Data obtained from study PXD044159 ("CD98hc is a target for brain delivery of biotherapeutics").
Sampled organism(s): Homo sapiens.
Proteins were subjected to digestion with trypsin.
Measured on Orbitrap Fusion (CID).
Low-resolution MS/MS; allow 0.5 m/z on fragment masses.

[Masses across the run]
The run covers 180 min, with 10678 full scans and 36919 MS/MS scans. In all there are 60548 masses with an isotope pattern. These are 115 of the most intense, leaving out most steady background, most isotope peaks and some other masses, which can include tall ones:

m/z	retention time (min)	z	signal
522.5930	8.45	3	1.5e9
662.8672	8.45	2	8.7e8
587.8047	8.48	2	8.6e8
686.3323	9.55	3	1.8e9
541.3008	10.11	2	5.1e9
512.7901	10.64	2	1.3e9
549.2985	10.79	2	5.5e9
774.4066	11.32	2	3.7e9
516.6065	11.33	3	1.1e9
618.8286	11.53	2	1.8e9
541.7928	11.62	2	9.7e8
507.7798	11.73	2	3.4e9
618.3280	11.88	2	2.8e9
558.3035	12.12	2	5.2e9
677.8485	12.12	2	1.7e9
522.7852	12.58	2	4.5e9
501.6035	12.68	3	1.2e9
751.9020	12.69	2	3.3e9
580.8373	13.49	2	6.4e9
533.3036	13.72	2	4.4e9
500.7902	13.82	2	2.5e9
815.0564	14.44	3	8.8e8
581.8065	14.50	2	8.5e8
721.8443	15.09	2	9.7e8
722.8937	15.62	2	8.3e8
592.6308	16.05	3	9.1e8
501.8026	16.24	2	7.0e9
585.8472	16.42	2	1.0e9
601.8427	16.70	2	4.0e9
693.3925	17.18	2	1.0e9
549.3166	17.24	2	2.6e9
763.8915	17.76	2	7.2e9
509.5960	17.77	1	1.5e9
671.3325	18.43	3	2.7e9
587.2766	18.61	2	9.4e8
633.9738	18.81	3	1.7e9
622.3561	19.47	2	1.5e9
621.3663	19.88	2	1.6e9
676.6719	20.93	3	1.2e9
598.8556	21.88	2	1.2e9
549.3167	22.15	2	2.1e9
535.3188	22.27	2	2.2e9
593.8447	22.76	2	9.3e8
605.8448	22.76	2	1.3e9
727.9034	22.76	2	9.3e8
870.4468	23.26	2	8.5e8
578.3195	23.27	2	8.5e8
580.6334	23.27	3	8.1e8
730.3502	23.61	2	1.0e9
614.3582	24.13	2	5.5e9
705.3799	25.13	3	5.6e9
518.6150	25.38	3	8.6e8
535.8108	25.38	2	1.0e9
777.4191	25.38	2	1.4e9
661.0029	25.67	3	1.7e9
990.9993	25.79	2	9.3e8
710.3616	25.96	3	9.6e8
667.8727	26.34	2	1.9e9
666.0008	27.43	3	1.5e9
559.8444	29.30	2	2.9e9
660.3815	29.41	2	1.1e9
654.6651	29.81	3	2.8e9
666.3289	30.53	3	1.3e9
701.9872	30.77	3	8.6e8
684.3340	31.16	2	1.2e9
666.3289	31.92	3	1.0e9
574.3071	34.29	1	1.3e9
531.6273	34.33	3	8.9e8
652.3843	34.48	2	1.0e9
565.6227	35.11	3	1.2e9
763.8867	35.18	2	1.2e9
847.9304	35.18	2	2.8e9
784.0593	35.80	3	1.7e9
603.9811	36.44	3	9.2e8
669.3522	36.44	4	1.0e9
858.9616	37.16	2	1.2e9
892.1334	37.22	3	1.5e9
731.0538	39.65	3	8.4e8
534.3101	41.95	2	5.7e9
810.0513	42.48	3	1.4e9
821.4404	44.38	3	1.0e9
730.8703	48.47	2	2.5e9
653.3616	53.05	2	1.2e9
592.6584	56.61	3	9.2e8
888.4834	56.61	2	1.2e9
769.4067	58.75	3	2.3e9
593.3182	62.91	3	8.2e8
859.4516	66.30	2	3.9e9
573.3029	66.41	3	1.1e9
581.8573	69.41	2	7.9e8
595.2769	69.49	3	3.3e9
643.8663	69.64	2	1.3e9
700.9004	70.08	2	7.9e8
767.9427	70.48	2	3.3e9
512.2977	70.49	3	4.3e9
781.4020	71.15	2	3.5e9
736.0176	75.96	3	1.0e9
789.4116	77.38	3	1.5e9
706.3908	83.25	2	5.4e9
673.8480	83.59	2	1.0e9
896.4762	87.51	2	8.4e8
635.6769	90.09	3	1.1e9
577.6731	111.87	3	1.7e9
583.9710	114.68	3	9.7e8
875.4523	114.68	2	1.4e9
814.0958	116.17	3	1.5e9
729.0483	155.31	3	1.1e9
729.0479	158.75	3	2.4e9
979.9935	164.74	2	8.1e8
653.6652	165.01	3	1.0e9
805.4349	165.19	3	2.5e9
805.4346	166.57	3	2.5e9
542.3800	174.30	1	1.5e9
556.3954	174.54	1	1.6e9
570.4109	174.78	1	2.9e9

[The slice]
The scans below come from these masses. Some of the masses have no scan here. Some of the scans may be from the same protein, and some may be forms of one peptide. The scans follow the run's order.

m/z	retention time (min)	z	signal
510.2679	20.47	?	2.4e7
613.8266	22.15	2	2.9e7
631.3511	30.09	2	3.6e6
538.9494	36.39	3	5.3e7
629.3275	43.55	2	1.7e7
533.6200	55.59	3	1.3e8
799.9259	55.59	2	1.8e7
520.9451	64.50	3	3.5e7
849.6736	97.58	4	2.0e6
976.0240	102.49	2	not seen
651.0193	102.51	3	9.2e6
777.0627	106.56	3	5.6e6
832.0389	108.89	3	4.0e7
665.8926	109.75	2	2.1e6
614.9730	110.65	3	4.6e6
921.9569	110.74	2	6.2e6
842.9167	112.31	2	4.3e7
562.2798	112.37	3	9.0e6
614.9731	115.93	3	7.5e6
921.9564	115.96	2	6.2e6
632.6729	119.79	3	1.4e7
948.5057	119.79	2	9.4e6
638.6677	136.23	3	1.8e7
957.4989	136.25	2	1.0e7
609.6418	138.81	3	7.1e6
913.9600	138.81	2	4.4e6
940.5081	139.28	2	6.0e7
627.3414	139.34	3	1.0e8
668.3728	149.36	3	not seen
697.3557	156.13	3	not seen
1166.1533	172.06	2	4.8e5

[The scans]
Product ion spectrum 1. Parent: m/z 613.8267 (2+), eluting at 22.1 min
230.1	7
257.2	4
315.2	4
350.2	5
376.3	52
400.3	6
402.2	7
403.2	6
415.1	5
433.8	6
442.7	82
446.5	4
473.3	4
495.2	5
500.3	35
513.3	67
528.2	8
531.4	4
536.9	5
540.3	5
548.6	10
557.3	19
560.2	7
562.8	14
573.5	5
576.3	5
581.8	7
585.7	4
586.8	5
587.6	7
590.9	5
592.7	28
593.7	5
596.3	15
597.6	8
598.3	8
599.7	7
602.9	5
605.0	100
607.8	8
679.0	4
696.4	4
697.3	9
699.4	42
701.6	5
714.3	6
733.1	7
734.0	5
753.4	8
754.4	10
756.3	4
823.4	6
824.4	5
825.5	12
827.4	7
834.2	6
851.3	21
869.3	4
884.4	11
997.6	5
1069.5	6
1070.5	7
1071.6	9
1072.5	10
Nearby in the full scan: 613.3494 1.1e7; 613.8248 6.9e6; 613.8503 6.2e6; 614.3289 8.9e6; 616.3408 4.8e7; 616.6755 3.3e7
Best match: INDGQWHK[+229.1629] (prob. 99%)
Marked peaks:
376.3: y1
513.3: y2
699.4: y3
827.4: y4
884.4: y5
442.7: y5²⁺
500.3: y6²⁺
557.3: y7²⁺
400.3: b4
528.2: b5
714.3: b6
851.3: b7
495.2: y2-H2O
697.3: b6-NH3
315.2: a3
605.0: p-H2O²⁺

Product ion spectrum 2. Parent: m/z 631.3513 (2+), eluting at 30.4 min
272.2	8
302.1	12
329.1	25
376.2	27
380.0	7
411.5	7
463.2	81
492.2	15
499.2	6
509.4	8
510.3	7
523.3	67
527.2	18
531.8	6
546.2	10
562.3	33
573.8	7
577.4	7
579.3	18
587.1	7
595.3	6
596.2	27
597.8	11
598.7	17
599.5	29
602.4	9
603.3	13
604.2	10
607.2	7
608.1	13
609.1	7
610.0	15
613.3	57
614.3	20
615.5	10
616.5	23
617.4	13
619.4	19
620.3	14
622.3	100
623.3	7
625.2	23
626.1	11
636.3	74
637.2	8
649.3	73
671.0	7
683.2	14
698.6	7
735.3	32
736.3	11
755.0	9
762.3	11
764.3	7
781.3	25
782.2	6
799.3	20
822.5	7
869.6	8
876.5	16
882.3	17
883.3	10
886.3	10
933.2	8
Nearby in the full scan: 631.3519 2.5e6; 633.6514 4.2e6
Best match: AGQENISVSK[+229.1629] (prob. 99%)
Marked peaks:
376.2: y1
463.2: y2
562.3: y3
649.3: y4
876.5: y6
613.3: b6
799.3: b8
886.3: b9
595.3: b6-H2O
596.2: b6-NH3
683.2: b7-NH3
781.3: b8-H2O
622.3: p-H2O²⁺
614.3: b6 13C

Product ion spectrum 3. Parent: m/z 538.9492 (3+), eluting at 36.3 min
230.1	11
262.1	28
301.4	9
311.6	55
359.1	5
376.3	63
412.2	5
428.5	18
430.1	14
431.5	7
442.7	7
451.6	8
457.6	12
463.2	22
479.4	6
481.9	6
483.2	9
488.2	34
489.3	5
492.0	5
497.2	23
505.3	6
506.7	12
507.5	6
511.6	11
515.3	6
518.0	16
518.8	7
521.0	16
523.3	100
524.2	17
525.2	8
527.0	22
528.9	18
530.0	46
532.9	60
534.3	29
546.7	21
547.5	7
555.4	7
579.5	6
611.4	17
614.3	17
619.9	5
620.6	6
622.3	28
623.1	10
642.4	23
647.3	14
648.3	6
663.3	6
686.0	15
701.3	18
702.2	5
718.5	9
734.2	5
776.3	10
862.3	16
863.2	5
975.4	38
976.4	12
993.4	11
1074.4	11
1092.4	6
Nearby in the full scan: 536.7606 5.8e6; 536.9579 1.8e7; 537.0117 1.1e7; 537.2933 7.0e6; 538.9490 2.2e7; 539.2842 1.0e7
Best match: EDSPQSHVLVM[+15.9949]K[+229.1629] (prob. 99%)
Marked peaks:
376.3: y1
523.3: y2
262.1: y2²⁺
622.3: y3
311.6: y3²⁺
530.0: y7²⁺
642.4: y9²⁺
686.0: y10²⁺
993.4: b9
497.2: b9²⁺
1092.4: b10
546.7: b10²⁺
620.6: b11²⁺
505.3: y2-H2O
718.5: y4-NH3
521.0: y7-H2O²⁺
975.4: b9-H2O
488.2: b9-H2O²⁺
611.4: b11-H2O²⁺
532.9: p-H2O³⁺
524.2: y2 13C
623.1: y3 13C
976.4: b9-H2O 13C

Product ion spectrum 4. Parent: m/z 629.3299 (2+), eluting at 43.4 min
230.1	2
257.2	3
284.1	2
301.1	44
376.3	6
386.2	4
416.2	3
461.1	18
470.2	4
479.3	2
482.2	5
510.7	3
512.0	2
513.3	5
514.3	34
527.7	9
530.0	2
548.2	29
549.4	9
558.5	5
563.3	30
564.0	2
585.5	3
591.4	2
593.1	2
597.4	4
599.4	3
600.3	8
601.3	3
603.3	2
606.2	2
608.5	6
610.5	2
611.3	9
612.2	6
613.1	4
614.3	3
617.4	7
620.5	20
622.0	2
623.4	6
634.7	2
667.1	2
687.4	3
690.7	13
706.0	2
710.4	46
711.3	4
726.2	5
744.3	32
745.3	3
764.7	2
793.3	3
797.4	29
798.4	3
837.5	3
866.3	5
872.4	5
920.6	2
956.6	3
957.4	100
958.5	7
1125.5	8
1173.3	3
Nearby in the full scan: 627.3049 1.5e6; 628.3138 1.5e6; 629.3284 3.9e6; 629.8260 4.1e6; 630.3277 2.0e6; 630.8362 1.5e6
Best match: [+229.1629]-GVQPVSC[+57.0215]PAN (prob. 90%)
Marked peaks:
301.1: y3
461.1: y4
548.2: y5
744.3: y7
872.4: y8
386.2: b2
514.3: b3
611.3: b4
710.4: b5
797.4: b6
957.4: b7
1125.5: b9
284.1: y3-NH3
530.0: y5-H2O
726.2: y7-H2O
620.5: p-H2O²⁺
711.3: b5 13C
745.3: y7 13C
798.4: b6 13C
958.5: b7 13C

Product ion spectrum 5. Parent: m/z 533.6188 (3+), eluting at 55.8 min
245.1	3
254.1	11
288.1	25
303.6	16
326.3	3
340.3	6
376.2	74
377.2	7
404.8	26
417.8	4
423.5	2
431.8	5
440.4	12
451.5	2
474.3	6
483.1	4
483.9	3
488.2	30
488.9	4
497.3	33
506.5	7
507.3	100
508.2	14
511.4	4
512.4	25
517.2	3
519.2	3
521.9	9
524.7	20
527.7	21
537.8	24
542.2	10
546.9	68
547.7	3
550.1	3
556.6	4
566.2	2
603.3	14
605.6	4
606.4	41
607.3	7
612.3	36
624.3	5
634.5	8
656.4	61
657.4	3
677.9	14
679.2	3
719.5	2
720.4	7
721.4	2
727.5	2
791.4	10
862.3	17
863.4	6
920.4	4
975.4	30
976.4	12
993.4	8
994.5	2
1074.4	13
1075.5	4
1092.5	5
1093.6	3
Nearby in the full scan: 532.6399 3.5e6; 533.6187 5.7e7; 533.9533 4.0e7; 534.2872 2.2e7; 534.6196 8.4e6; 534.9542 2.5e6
Compared with scan 3, the neutral mass is about 15.99 Da lighter. Recurring here: scan 3's b9, b9²⁺, b10, b10²⁺ and y1. Shifted by that mass, divided by the ion's charge: scan 3's b11²⁺ to 612.3, y2 to 507.3, y2²⁺ to 254.1, y3 to 606.4, y3²⁺ to 303.6.
Best match: EDSPQSHVLVMK[+229.1629] (prob. 99%)
Marked peaks:
376.2: y1
507.3: y2
254.1: y2²⁺
606.4: y3
303.6: y3²⁺
719.5: y4
521.9: y7²⁺
634.5: y9²⁺
677.9: y10²⁺
245.1: b2
993.4: b9
497.3: b9²⁺
1092.5: b10
546.9: b10²⁺
612.3: b11²⁺
862.3: b8-H2O
488.2: b9-H2O²⁺
1074.4: b10-H2O
537.8: b10-H2O²⁺
603.3: b11-H2O²⁺
527.7: p-H2O³⁺
377.2: y1 13C
508.2: y2 13C
607.3: y3 13C
863.4: b8-H2O 13C
994.5: b9 13C
1075.5: b10-H2O 13C
1093.6: b10 13C

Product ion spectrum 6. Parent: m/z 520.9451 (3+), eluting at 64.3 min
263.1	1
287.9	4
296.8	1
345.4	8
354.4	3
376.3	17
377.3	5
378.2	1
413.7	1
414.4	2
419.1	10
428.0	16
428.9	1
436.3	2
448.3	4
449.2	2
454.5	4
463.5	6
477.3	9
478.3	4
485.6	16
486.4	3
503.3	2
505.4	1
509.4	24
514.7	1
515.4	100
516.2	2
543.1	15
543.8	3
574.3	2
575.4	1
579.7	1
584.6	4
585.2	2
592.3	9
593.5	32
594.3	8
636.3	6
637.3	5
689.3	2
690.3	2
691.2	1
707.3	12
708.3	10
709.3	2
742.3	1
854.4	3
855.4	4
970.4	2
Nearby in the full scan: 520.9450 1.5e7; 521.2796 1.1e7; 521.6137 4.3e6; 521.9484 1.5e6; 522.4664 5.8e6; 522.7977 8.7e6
Best match: NSHIAIAFDDTK[+229.1629] (prob. 98%)
Marked peaks:
376.3: y1
477.3: y2
592.3: y3
463.5: y6²⁺
636.3: b6
485.6: b9²⁺
543.1: b10²⁺
593.5: b11²⁺
574.3: y3-H2O
428.0: b8²⁺ or y5²⁺
707.3: y4 or b7
377.3: y1 13C
478.3: y2 13C

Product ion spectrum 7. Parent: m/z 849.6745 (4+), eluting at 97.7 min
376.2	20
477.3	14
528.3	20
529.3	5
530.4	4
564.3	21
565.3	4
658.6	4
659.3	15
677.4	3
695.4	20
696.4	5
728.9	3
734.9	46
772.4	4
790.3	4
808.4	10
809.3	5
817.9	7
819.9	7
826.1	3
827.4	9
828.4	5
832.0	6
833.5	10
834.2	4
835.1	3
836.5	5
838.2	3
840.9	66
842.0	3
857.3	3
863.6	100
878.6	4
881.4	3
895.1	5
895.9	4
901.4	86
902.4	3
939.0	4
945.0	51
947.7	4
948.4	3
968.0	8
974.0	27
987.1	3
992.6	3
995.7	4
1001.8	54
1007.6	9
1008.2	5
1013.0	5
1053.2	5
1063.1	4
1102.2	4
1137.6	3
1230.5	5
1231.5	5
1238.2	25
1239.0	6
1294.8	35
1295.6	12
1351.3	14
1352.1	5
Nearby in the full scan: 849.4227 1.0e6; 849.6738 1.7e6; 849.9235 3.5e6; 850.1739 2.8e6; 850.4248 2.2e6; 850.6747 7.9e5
Best match: [+229.1629]-DVQSPAPSENPDVSHPEEESNIIMSTK[+229.1629] (prob. 90%)
Marked peaks:
376.2: y1
477.3: y2
564.3: y3
695.4: y4
808.4: y5
659.3: b4
827.4: b6
1137.6: b19²⁺
1238.2: b21²⁺
1294.8: b22²⁺
1351.3: b23²⁺
677.4: y4-H2O
863.6: y13-H2O²⁺
817.9: b14-H2O²⁺
565.3: y3 13C
696.4: y4 13C
828.4: b6 13C

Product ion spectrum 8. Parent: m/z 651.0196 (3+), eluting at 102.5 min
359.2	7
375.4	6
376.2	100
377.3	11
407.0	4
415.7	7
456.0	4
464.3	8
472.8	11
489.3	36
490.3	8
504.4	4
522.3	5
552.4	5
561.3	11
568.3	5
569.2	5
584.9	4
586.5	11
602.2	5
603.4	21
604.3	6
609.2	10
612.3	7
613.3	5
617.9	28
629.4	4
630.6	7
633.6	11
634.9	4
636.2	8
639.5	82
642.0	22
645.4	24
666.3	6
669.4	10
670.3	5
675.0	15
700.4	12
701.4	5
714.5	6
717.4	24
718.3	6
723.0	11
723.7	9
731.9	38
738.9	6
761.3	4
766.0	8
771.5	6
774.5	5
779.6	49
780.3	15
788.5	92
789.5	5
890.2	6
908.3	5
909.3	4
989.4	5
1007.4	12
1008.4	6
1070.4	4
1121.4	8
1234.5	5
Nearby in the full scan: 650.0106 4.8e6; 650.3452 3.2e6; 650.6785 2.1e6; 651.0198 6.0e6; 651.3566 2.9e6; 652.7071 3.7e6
Best match: ENDAHLVEVNLNNIK[+229.1629] (prob. 99%)
Marked peaks:
376.2: y1
489.3: y2
603.4: y3
717.4: y4
415.7: y5²⁺
472.8: y6²⁺
522.3: y7²⁺
636.2: y9²⁺
908.3: b8
1007.4: b9
504.4: b9²⁺
1121.4: b10
561.3: b10²⁺
1234.5: b11
617.9: b11²⁺
675.0: b12²⁺
731.9: b13²⁺
788.5: b14²⁺
700.4: y4-NH3
989.4: b9-H2O
723.0: b13-H2O²⁺
779.6: b14-H2O²⁺
645.4: p-H2O³⁺
377.3: y1 13C
490.3: y2 13C
604.3: y3 13C
701.4: y4-NH3 13C
718.3: y4 13C
1008.4: b9 13C

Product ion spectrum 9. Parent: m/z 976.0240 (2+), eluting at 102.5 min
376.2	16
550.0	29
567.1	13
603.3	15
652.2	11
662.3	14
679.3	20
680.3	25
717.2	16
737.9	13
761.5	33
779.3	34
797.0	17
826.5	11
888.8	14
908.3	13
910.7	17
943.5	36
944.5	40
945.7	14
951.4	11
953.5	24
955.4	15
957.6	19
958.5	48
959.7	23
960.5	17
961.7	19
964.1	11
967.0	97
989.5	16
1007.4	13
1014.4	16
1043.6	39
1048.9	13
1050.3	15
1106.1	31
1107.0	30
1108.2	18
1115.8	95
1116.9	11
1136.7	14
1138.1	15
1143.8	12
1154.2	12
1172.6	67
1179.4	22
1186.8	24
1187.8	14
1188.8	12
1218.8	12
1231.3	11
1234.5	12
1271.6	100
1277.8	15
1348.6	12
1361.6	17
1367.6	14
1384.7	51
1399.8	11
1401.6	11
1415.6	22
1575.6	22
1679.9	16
The same neutral mass as scan 8, at another charge and at about the same time. Shared peaks include scan 8's b8, b9, b11, y1, y3 and y4.
Best match: ENDAHLVEVNLNNIK[+229.1629] (prob. 99%)
Marked peaks:
376.2: y1
603.3: y3
717.2: y4
944.5: y6
1043.6: y7
1172.6: y8
1271.6: y9
1384.7: y10
761.5: y11²⁺
797.0: y12²⁺
567.1: b5
680.3: b6
779.3: b7
908.3: b8
1007.4: b9
1234.5: b11
1348.6: b12
1575.6: b14
662.3: b6-H2O
989.5: b9-H2O
652.2: a6
967.0: p-H2O²⁺
945.7: y6 13C

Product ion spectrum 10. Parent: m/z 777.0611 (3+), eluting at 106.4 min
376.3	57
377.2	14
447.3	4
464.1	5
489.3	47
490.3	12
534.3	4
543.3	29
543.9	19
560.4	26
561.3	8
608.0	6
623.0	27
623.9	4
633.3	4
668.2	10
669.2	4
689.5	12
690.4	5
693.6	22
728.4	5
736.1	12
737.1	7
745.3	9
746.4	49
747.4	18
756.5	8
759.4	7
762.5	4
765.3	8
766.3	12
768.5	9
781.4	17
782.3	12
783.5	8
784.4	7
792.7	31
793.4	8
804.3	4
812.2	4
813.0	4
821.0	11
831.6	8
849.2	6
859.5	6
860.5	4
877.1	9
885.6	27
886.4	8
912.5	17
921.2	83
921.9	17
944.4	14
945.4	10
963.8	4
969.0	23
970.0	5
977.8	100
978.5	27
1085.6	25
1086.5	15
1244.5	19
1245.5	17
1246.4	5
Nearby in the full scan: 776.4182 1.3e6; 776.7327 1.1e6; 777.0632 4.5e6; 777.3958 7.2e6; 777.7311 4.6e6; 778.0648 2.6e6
Best match: HIDC[+57.0215]AAIYGNEPEIGEALK[+229.1629] (prob. 99%)
Marked peaks:
376.3: y1
489.3: y2
560.4: y3
689.5: y4
746.4: y5
859.5: y6
1085.6: y8
608.0: y9²⁺
693.6: y11²⁺
831.6: y13²⁺
668.2: b6
781.4: b7
944.4: b8
1244.5: b11
623.0: b11²⁺
736.1: b13²⁺
792.7: b14²⁺
821.0: b15²⁺
885.6: b16²⁺
921.2: b17²⁺
977.8: b18²⁺
728.4: y5-H2O
543.3: y3-NH3 or y8²⁺
377.2: y1 13C
490.3: y2 13C
561.3: y3 13C
669.2: b6 13C
690.4: y4 13C
747.4: y5 13C
860.5: y6 13C
945.4: b8 13C
1086.5: y8 13C
1245.5: b11 13C

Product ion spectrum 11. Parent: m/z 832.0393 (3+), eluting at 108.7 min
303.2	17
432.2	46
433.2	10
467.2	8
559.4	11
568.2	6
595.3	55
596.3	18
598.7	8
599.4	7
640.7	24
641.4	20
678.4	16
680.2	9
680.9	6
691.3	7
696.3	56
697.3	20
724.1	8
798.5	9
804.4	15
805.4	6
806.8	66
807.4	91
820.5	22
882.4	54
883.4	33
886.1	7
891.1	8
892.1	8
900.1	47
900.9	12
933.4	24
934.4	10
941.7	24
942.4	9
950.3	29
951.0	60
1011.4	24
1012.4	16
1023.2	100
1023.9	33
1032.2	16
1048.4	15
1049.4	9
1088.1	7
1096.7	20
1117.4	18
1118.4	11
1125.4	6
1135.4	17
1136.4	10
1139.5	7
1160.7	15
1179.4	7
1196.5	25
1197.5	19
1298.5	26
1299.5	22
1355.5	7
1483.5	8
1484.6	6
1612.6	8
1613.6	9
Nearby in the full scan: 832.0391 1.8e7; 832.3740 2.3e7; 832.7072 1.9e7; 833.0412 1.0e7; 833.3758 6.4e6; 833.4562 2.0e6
Best match: [+229.1629]-TMNDLEDSYGQEWTYEQR (prob. 99%)
Marked peaks:
303.2: y2
432.2: y3
595.3: y4
696.3: y5
882.4: y6
1011.4: y7
1139.5: y8
1196.5: y9
598.7: y9²⁺
680.2: y10²⁺
724.1: y11²⁺
691.3: b4
804.4: b5
933.4: b6
467.2: b6²⁺
1048.4: b7
1135.4: b8
568.2: b8²⁺
1298.5: b9
1355.5: b10
678.4: b10²⁺
1483.5: b11
1612.6: b12
806.8: b12²⁺
900.1: b13²⁺
950.3: b14²⁺
1032.2: b15²⁺
1096.7: b16²⁺
1160.7: b17²⁺
1179.4: y9-NH3
1117.4: b8-H2O
640.7: b9-H2O²⁺
891.1: b13-H2O²⁺
941.7: b14-H2O²⁺
1023.2: b15-H2O²⁺
433.2: y3 13C
596.3: y4 13C
697.3: y5 13C
805.4: b5 13C
883.4: y6 13C
934.4: b6 13C
1012.4: y7 13C
1049.4: b7 13C
1136.4: b8 13C
1197.5: y9 13C
1299.5: b9 13C
1484.6: b11 13C
1613.6: b12 13C

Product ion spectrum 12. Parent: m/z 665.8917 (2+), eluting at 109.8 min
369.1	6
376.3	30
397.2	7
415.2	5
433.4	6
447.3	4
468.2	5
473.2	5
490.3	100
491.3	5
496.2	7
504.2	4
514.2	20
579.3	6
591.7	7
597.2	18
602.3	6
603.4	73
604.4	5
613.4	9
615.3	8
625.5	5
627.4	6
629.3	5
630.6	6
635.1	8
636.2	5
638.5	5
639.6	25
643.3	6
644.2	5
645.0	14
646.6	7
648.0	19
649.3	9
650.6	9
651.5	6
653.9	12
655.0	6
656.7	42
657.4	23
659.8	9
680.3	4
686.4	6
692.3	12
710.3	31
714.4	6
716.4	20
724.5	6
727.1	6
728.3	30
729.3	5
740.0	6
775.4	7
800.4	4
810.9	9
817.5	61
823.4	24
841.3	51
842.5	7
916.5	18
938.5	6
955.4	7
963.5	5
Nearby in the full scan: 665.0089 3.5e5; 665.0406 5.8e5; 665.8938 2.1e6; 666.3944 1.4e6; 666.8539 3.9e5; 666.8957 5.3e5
Best match: EGDIVTLINK[+229.1629] (prob. 99%)
Marked peaks:
376.3: y1
490.3: y2
603.4: y3
716.4: y4
817.5: y5
916.5: y6
415.2: b4
514.2: b5
615.3: b6
728.3: b7
841.3: b8
955.4: b9
473.2: y2-NH3
800.4: y5-NH3
397.2: b4-H2O
496.2: b5-H2O
597.2: b6-H2O
710.3: b7-H2O
823.4: b8-H2O
938.5: b9-NH3
656.7: p-H2O²⁺
491.3: y2 13C
604.4: y3 13C
729.3: b7 13C
842.5: b8 13C

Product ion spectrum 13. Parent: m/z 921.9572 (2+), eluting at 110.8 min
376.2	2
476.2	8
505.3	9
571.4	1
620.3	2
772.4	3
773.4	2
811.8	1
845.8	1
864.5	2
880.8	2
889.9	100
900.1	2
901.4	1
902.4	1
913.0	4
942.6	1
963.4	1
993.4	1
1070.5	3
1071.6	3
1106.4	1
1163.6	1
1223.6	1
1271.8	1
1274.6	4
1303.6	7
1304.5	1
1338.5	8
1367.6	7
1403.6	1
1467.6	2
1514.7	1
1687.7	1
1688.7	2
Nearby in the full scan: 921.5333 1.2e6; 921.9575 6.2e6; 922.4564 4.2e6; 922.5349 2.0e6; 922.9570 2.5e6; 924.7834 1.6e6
Best match: [+229.1629]-MDGM[+15.9949]GIEMIDEK[+229.1629] (prob. 95%)
Marked peaks:
376.2: y1
505.3: y2
620.3: y3
864.5: y5
1367.6: y10
476.2: b2
1223.6: b9
1338.5: b10
1467.6: b11
913.0: p-H2O²⁺

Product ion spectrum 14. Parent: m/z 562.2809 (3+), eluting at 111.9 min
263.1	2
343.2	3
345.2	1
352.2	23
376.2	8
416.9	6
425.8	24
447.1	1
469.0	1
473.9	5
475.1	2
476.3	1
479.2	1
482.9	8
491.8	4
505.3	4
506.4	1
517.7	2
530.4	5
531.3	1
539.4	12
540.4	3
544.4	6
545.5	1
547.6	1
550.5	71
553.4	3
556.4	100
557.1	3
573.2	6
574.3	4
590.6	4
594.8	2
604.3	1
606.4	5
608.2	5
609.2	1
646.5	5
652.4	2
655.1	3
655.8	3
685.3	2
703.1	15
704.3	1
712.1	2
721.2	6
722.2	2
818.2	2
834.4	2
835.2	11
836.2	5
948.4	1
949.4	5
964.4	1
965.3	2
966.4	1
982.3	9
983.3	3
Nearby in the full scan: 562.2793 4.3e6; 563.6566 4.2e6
Best match: FDTDELNFPTEK[+229.1629] (prob. 99%)
Marked peaks:
376.2: y1
505.3: y2
606.4: y3
425.8: y5²⁺
482.9: y6²⁺
539.4: y7²⁺
263.1: b2
608.2: b5
721.2: b6
835.2: b7
982.3: b8
491.8: b8²⁺
590.6: b10²⁺
594.8: y8-H2O²⁺
818.2: b7-NH3
965.3: b8-NH3
352.2: b6-H2O²⁺ or y4²⁺
556.4: p-H2O³⁺
506.4: y2 13C
609.2: b5 13C
722.2: b6 13C
836.2: b7 13C
966.4: b8-NH3 13C
983.3: b8 13C

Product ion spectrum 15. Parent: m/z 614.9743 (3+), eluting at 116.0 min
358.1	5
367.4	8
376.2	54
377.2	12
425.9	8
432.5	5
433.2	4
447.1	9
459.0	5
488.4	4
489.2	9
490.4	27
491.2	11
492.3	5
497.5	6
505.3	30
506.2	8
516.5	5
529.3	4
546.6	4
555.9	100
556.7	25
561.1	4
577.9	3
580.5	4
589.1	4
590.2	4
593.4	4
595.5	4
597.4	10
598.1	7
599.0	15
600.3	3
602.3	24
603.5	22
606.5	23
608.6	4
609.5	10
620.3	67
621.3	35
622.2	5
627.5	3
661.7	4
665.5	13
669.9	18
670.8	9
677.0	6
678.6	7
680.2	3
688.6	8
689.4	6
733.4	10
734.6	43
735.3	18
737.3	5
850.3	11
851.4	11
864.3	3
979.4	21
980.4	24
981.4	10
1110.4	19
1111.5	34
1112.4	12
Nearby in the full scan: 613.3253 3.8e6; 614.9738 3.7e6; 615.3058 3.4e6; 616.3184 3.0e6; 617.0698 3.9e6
Same neutral mass as scan 13, at another charge, but 5 min later. A modification may sit on another residue here, which would move the fragments between the two sites. Shared peaks include that scan's y1, y2, y3 and y5.
Best match: [+229.1629]-M[+15.9949]DGMGIEMIDEK[+229.1629] (prob. 90%); else [+229.1629]-MDGM[+15.9949]GIEMIDEK[+229.1629] (prob. 5%)
Marked peaks (first sequence):
376.2: y1
505.3: y2
620.3: y3
733.4: y4
367.4: y4²⁺
864.3: y5
680.2: b4
737.3: b5
850.3: b6
979.4: b7
490.4: b7²⁺
1110.4: b8
555.9: b8²⁺
669.9: b10²⁺
734.6: b11²⁺
602.3: y3-H2O
506.2: y2 13C
621.3: y3 13C

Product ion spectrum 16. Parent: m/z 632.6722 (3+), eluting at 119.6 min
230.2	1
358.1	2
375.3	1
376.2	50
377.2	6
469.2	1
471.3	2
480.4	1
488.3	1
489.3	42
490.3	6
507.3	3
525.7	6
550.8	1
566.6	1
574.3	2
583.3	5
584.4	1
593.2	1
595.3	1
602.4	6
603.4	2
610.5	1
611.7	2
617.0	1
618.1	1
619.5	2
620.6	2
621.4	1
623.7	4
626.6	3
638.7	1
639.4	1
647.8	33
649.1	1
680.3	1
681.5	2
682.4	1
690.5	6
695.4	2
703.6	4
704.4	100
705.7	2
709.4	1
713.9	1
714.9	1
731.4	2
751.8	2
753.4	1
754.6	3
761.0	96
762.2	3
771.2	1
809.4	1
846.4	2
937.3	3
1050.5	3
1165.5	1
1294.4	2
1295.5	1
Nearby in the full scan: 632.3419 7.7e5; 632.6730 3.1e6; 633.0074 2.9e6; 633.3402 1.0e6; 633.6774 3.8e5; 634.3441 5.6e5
Best match: [+229.1629]-DM[+15.9949]TSEQLDEILK[+229.1629] (prob. 99%)
Marked peaks:
376.2: y1
489.3: y2
602.4: y3
846.4: y5
937.3: b6
1050.5: b7
525.7: b7²⁺
1165.5: b8
583.3: b8²⁺
1294.4: b9
647.8: b9²⁺
704.4: b10²⁺
761.0: b11²⁺
695.4: b10-H2O²⁺
751.8: b11-H2O²⁺
377.2: y1 13C
490.3: y2 13C
603.4: y3 13C
1295.5: b9 13C

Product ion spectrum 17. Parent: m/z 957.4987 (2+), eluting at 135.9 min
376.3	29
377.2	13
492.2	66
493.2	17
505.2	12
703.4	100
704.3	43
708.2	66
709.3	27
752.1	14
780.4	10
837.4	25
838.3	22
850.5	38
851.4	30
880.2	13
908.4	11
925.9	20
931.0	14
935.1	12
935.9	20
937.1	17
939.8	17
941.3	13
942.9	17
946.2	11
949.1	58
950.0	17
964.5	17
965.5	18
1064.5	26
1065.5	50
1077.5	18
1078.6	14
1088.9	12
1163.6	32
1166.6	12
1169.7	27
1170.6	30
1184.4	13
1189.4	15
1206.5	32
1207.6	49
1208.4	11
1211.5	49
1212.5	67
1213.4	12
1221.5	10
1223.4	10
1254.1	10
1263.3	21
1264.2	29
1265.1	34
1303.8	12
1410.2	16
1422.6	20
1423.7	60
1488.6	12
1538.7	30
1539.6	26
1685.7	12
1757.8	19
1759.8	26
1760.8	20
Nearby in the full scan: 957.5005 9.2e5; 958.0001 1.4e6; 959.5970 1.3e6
Against scan 14, the neutral mass is about 229.16 Da heavier. Shared peaks include scan 14's y1 and y2. Shifted by that mass: that scan's b2 to 492.2, b5 to 837.4, b7 to 1064.5, b8 to 1211.5.
Best match: [+229.1629]-FDTDELNFPTEK[+229.1629] (prob. 99%)
Marked peaks:
376.3: y1
505.2: y2
703.4: y4
850.5: y5
964.5: y6
1077.5: y7
1206.5: y8
1422.6: y10
377.2: b1
492.2: b2
708.2: b4
837.4: b5
1064.5: b7
1211.5: b8
1538.7: b11
493.2: b2 13C
704.3: y4 13C
709.3: b4 13C
1078.6: y7 13C
1539.6: b11 13C

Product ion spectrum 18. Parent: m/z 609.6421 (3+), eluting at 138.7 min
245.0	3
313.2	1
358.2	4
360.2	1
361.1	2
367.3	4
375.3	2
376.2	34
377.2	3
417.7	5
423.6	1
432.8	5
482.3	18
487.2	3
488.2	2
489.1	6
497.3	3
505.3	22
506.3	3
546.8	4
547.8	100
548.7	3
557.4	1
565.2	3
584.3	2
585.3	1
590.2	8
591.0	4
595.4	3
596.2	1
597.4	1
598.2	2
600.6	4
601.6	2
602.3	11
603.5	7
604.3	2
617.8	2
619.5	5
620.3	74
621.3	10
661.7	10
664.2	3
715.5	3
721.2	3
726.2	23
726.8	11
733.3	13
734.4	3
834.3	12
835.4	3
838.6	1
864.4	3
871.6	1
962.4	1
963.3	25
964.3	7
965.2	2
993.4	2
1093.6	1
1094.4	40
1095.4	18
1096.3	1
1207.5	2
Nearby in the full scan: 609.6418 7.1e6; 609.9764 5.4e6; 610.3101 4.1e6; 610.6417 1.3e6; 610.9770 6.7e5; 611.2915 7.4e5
Relative to scan 13, this peptide measures about 16.00 Da lighter. Recurring here: that scan's y1, y2, y3 and y5. Moved by the same mass: that scan's b9 to 1207.5.
Best match: [+229.1629]-MDGMGIEMIDEK[+229.1629] (prob. 99%)
Marked peaks:
376.2: y1
505.3: y2
620.3: y3
733.3: y4
367.3: y4²⁺
864.4: y5
432.8: y5²⁺
993.4: y6
497.3: y6²⁺
664.2: b4
721.2: b5
834.3: b6
417.7: b6²⁺
963.3: b7
482.3: b7²⁺
1094.4: b8
547.8: b8²⁺
1207.5: b9
661.7: b10²⁺
726.2: b11²⁺
358.2: y1-H2O
487.2: y2-H2O
602.3: y3-H2O
715.5: y4-H2O
595.4: b9-H2O²⁺
377.2: y1 13C
506.3: y2 13C
621.3: y3 13C
734.4: y4 13C
835.4: b6 13C
964.3: b7 13C
1095.4: b8 13C

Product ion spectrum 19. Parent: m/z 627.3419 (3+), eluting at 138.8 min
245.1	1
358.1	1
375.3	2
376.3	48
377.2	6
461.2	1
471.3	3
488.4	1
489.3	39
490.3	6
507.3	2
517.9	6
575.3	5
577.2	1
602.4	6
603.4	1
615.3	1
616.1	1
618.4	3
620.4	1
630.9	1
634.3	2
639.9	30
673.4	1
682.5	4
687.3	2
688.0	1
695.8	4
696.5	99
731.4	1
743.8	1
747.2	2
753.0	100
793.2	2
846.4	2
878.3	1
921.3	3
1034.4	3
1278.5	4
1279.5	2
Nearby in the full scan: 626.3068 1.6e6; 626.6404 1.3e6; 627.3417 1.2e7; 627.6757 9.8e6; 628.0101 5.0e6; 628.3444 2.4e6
Relative to scan 16, this peptide measures about 15.99 Da lighter. The peaks in common include that scan's y1, y2, y3 and y5. Moved by the same mass, divided by the ion's charge: scan 16's b6 to 921.3, b7 to 1034.4, b7²⁺ to 517.9, b8²⁺ to 575.3, b9 to 1278.5.
Best match: [+229.1629]-DMTSEQLDEILK[+229.1629] (prob. 99%)
Marked peaks:
376.3: y1
489.3: y2
602.4: y3
731.4: y4
846.4: y5
577.2: b3
921.3: b6
1034.4: b7
517.9: b7²⁺
575.3: b8²⁺
1278.5: b9
639.9: b9²⁺
696.5: b10²⁺
753.0: b11²⁺
687.3: b10-H2O²⁺
377.2: y1 13C
490.3: y2 13C
603.4: y3 13C
1279.5: b9 13C

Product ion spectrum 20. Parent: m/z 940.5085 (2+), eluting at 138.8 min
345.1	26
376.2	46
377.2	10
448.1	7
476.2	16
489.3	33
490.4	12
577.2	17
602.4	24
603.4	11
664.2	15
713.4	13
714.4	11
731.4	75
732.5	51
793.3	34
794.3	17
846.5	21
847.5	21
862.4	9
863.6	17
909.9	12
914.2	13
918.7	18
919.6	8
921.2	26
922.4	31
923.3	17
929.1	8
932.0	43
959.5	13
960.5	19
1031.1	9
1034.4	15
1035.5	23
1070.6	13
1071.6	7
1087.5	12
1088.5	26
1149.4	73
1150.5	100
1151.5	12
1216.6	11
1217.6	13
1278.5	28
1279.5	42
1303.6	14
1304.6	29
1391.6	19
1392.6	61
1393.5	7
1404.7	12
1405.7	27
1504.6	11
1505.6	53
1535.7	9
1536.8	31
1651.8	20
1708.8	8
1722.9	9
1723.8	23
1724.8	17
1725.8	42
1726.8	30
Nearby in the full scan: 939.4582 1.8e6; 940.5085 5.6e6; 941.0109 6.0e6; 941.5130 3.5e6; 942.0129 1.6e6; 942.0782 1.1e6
Same neutral mass as scan 19, in a different charge state and at about the same time. Recurring here: scan 19's b6, b7, b9, y1, y2, y3, y4 and y5.
Best match: [+229.1629]-DMTSEQLDEILK[+229.1629] (prob. 99%)
Marked peaks:
376.2: y1
489.3: y2
602.4: y3
731.4: y4
846.5: y5
959.5: y6
1087.5: y7
1216.6: y8
1303.6: y9
1404.7: y10
1535.7: y11
345.1: b1
476.2: b2
577.2: b3
664.2: b4
793.3: b5
921.2: b6
1034.4: b7
1149.4: b8
1278.5: b9
1391.6: b10
1504.6: b11
713.4: y4-H2O
1070.6: y7-NH3
448.1: a2
377.2: y1 13C
490.4: y2 13C
603.4: y3 13C
794.3: b5 13C
1071.6: y7-NH3 13C

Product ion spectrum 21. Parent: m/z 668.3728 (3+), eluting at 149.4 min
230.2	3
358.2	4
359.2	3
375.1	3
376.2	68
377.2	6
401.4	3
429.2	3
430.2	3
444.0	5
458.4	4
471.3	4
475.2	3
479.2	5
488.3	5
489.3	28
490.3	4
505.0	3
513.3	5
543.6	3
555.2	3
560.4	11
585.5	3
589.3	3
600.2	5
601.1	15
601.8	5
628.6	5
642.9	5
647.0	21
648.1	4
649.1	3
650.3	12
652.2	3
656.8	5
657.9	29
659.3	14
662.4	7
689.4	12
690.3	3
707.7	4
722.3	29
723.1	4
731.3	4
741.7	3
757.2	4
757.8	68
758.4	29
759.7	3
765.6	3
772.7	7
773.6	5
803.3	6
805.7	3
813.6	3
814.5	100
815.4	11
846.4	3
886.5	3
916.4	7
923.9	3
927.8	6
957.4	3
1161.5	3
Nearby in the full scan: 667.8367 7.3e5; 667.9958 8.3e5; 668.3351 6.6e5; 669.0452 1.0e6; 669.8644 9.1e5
Best match: [+229.1629]-DTQAQLAEDIEALK[+229.1629] (prob. 99%)
Marked peaks:
376.2: y1
489.3: y2
560.4: y3
689.4: y4
886.5: b6
957.4: b7
479.2: b7²⁺
601.1: b9²⁺
657.9: b10²⁺
722.3: b11²⁺
757.8: b12²⁺
814.5: b13²⁺
358.2: y1-H2O
377.2: y1 13C
490.3: y2 13C
690.3: y4 13C

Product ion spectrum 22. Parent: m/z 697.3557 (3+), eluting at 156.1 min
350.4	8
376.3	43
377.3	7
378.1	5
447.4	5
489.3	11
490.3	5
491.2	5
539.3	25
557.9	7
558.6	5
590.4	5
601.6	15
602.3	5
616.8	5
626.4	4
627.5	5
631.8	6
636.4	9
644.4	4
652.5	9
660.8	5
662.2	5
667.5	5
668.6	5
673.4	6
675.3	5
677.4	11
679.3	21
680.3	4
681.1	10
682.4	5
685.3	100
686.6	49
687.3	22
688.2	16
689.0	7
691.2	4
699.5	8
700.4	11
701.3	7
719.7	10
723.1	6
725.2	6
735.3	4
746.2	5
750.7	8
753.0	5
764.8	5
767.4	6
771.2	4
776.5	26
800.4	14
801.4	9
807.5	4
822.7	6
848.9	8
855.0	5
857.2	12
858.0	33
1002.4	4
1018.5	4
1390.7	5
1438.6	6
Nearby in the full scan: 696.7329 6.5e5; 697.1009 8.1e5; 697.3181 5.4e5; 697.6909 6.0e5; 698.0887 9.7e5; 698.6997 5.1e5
Best match: DVYIVQDLM[+15.9949]ETDLYK[+229.1629] (prob. 99%)
Marked peaks:
376.3: y1
539.3: y2
652.5: y3
686.6: y9²⁺
750.7: y10²⁺
800.4: y11²⁺
857.2: y12²⁺
491.2: b4
590.4: b5
1438.6: b12
719.7: b12²⁺
776.5: b13²⁺
858.0: b14²⁺
700.4: b6-H2O
377.3: y1 13C

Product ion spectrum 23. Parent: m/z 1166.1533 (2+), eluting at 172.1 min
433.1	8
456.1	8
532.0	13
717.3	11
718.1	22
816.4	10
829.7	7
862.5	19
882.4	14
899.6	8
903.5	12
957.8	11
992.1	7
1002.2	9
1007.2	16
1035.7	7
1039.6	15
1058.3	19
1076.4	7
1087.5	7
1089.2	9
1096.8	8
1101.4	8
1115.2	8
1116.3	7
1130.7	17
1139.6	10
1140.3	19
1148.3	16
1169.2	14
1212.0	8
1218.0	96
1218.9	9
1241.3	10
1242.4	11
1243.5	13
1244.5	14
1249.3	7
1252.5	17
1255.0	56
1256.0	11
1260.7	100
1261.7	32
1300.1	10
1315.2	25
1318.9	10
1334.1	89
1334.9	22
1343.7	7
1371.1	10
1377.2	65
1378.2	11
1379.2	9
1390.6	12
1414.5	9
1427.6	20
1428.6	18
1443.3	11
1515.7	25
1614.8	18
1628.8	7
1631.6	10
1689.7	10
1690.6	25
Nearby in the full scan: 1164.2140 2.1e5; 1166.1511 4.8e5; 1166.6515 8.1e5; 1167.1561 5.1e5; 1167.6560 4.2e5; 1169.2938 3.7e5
Best match: unassigned

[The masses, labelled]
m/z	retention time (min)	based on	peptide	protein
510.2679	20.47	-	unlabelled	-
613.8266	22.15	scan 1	INDGQWHK[+229.1629]	LAMA2
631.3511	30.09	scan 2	AGQENISVSK[+229.1629]	ATP1A2
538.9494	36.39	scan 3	EDSPQSHVLVM[+15.9949]K[+229.1629]	ATP1A2
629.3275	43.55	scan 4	[+229.1629]-GVQPVSC[+57.0215]PAN	LAMA2
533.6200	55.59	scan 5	EDSPQSHVLVMK[+229.1629]	ATP1A2
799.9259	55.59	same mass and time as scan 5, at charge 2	EDSPQSHVLVMK[+229.1629]	ATP1A2
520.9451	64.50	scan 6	NSHIAIAFDDTK[+229.1629]	LAMA2
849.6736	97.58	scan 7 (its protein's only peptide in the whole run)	[+229.1629]-DVQSPAPSENPDVSHPEEESNIIMSTK[+229.1629]	SLC19A3 (rests on one peptide)
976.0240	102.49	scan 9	ENDAHLVEVNLNNIK[+229.1629]	TMOD3
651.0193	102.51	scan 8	ENDAHLVEVNLNNIK[+229.1629]	TMOD3
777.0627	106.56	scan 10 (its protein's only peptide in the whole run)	HIDC[+57.0215]AAIYGNEPEIGEALK[+229.1629]	AKR1A1 (rests on one peptide)
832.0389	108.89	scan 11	[+229.1629]-TMNDLEDSYGQEWTYEQR	ATP1A2
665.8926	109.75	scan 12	EGDIVTLINK[+229.1629]	SH3KBP1
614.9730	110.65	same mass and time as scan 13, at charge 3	[+229.1629]-MDGM[+15.9949]GIEMIDEK[+229.1629]	LAMA2
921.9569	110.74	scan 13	[+229.1629]-MDGM[+15.9949]GIEMIDEK[+229.1629]	LAMA2
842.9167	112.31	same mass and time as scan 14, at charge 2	FDTDELNFPTEK[+229.1629]	ATP1A2
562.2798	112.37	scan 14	FDTDELNFPTEK[+229.1629]	ATP1A2
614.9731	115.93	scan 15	[+229.1629]-M[+15.9949]DGMGIEMIDEK[+229.1629] (site uncertain)	LAMA2
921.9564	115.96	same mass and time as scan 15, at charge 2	[+229.1629]-M[+15.9949]DGMGIEMIDEK[+229.1629] (site uncertain)	LAMA2
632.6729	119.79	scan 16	[+229.1629]-DM[+15.9949]TSEQLDEILK[+229.1629]	ATP1A2
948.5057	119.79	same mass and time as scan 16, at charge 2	[+229.1629]-DM[+15.9949]TSEQLDEILK[+229.1629]	ATP1A2
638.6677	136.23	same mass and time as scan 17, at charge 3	[+229.1629]-FDTDELNFPTEK[+229.1629]	ATP1A2
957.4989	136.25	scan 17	[+229.1629]-FDTDELNFPTEK[+229.1629]	ATP1A2
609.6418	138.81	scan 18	[+229.1629]-MDGMGIEMIDEK[+229.1629]	LAMA2
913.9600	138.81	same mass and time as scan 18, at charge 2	[+229.1629]-MDGMGIEMIDEK[+229.1629]	LAMA2
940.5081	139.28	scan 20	[+229.1629]-DMTSEQLDEILK[+229.1629]	ATP1A2
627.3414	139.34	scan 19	[+229.1629]-DMTSEQLDEILK[+229.1629]	ATP1A2
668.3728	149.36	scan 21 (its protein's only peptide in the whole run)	[+229.1629]-DTQAQLAEDIEALK[+229.1629]	TMCC3 (rests on one peptide)
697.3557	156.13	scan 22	DVYIVQDLM[+15.9949]ETDLYK[+229.1629]	MAPK1 (or a close relative)
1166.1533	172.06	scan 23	unlabelled	-

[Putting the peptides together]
- Scans 1, 4, 6, 13, 15 and 18: 4 peptides of Laminin subunit alpha-2 (LAMA2, P24043). These scans cover residues 2771-2782, 2842-2849, 2985-2996 and 3113-3122 of its 3122 residues.
- Scans 2, 3, 5, 11, 14, 16, 17, 19 and 20: 5 peptides of Sodium/potassium-transporting ATPase subunit alpha-2 (ATP1A2, P50993). These scans cover residues 433-442, 494-505, 568-579, 669-680 and 891-908 of its 1020 residues.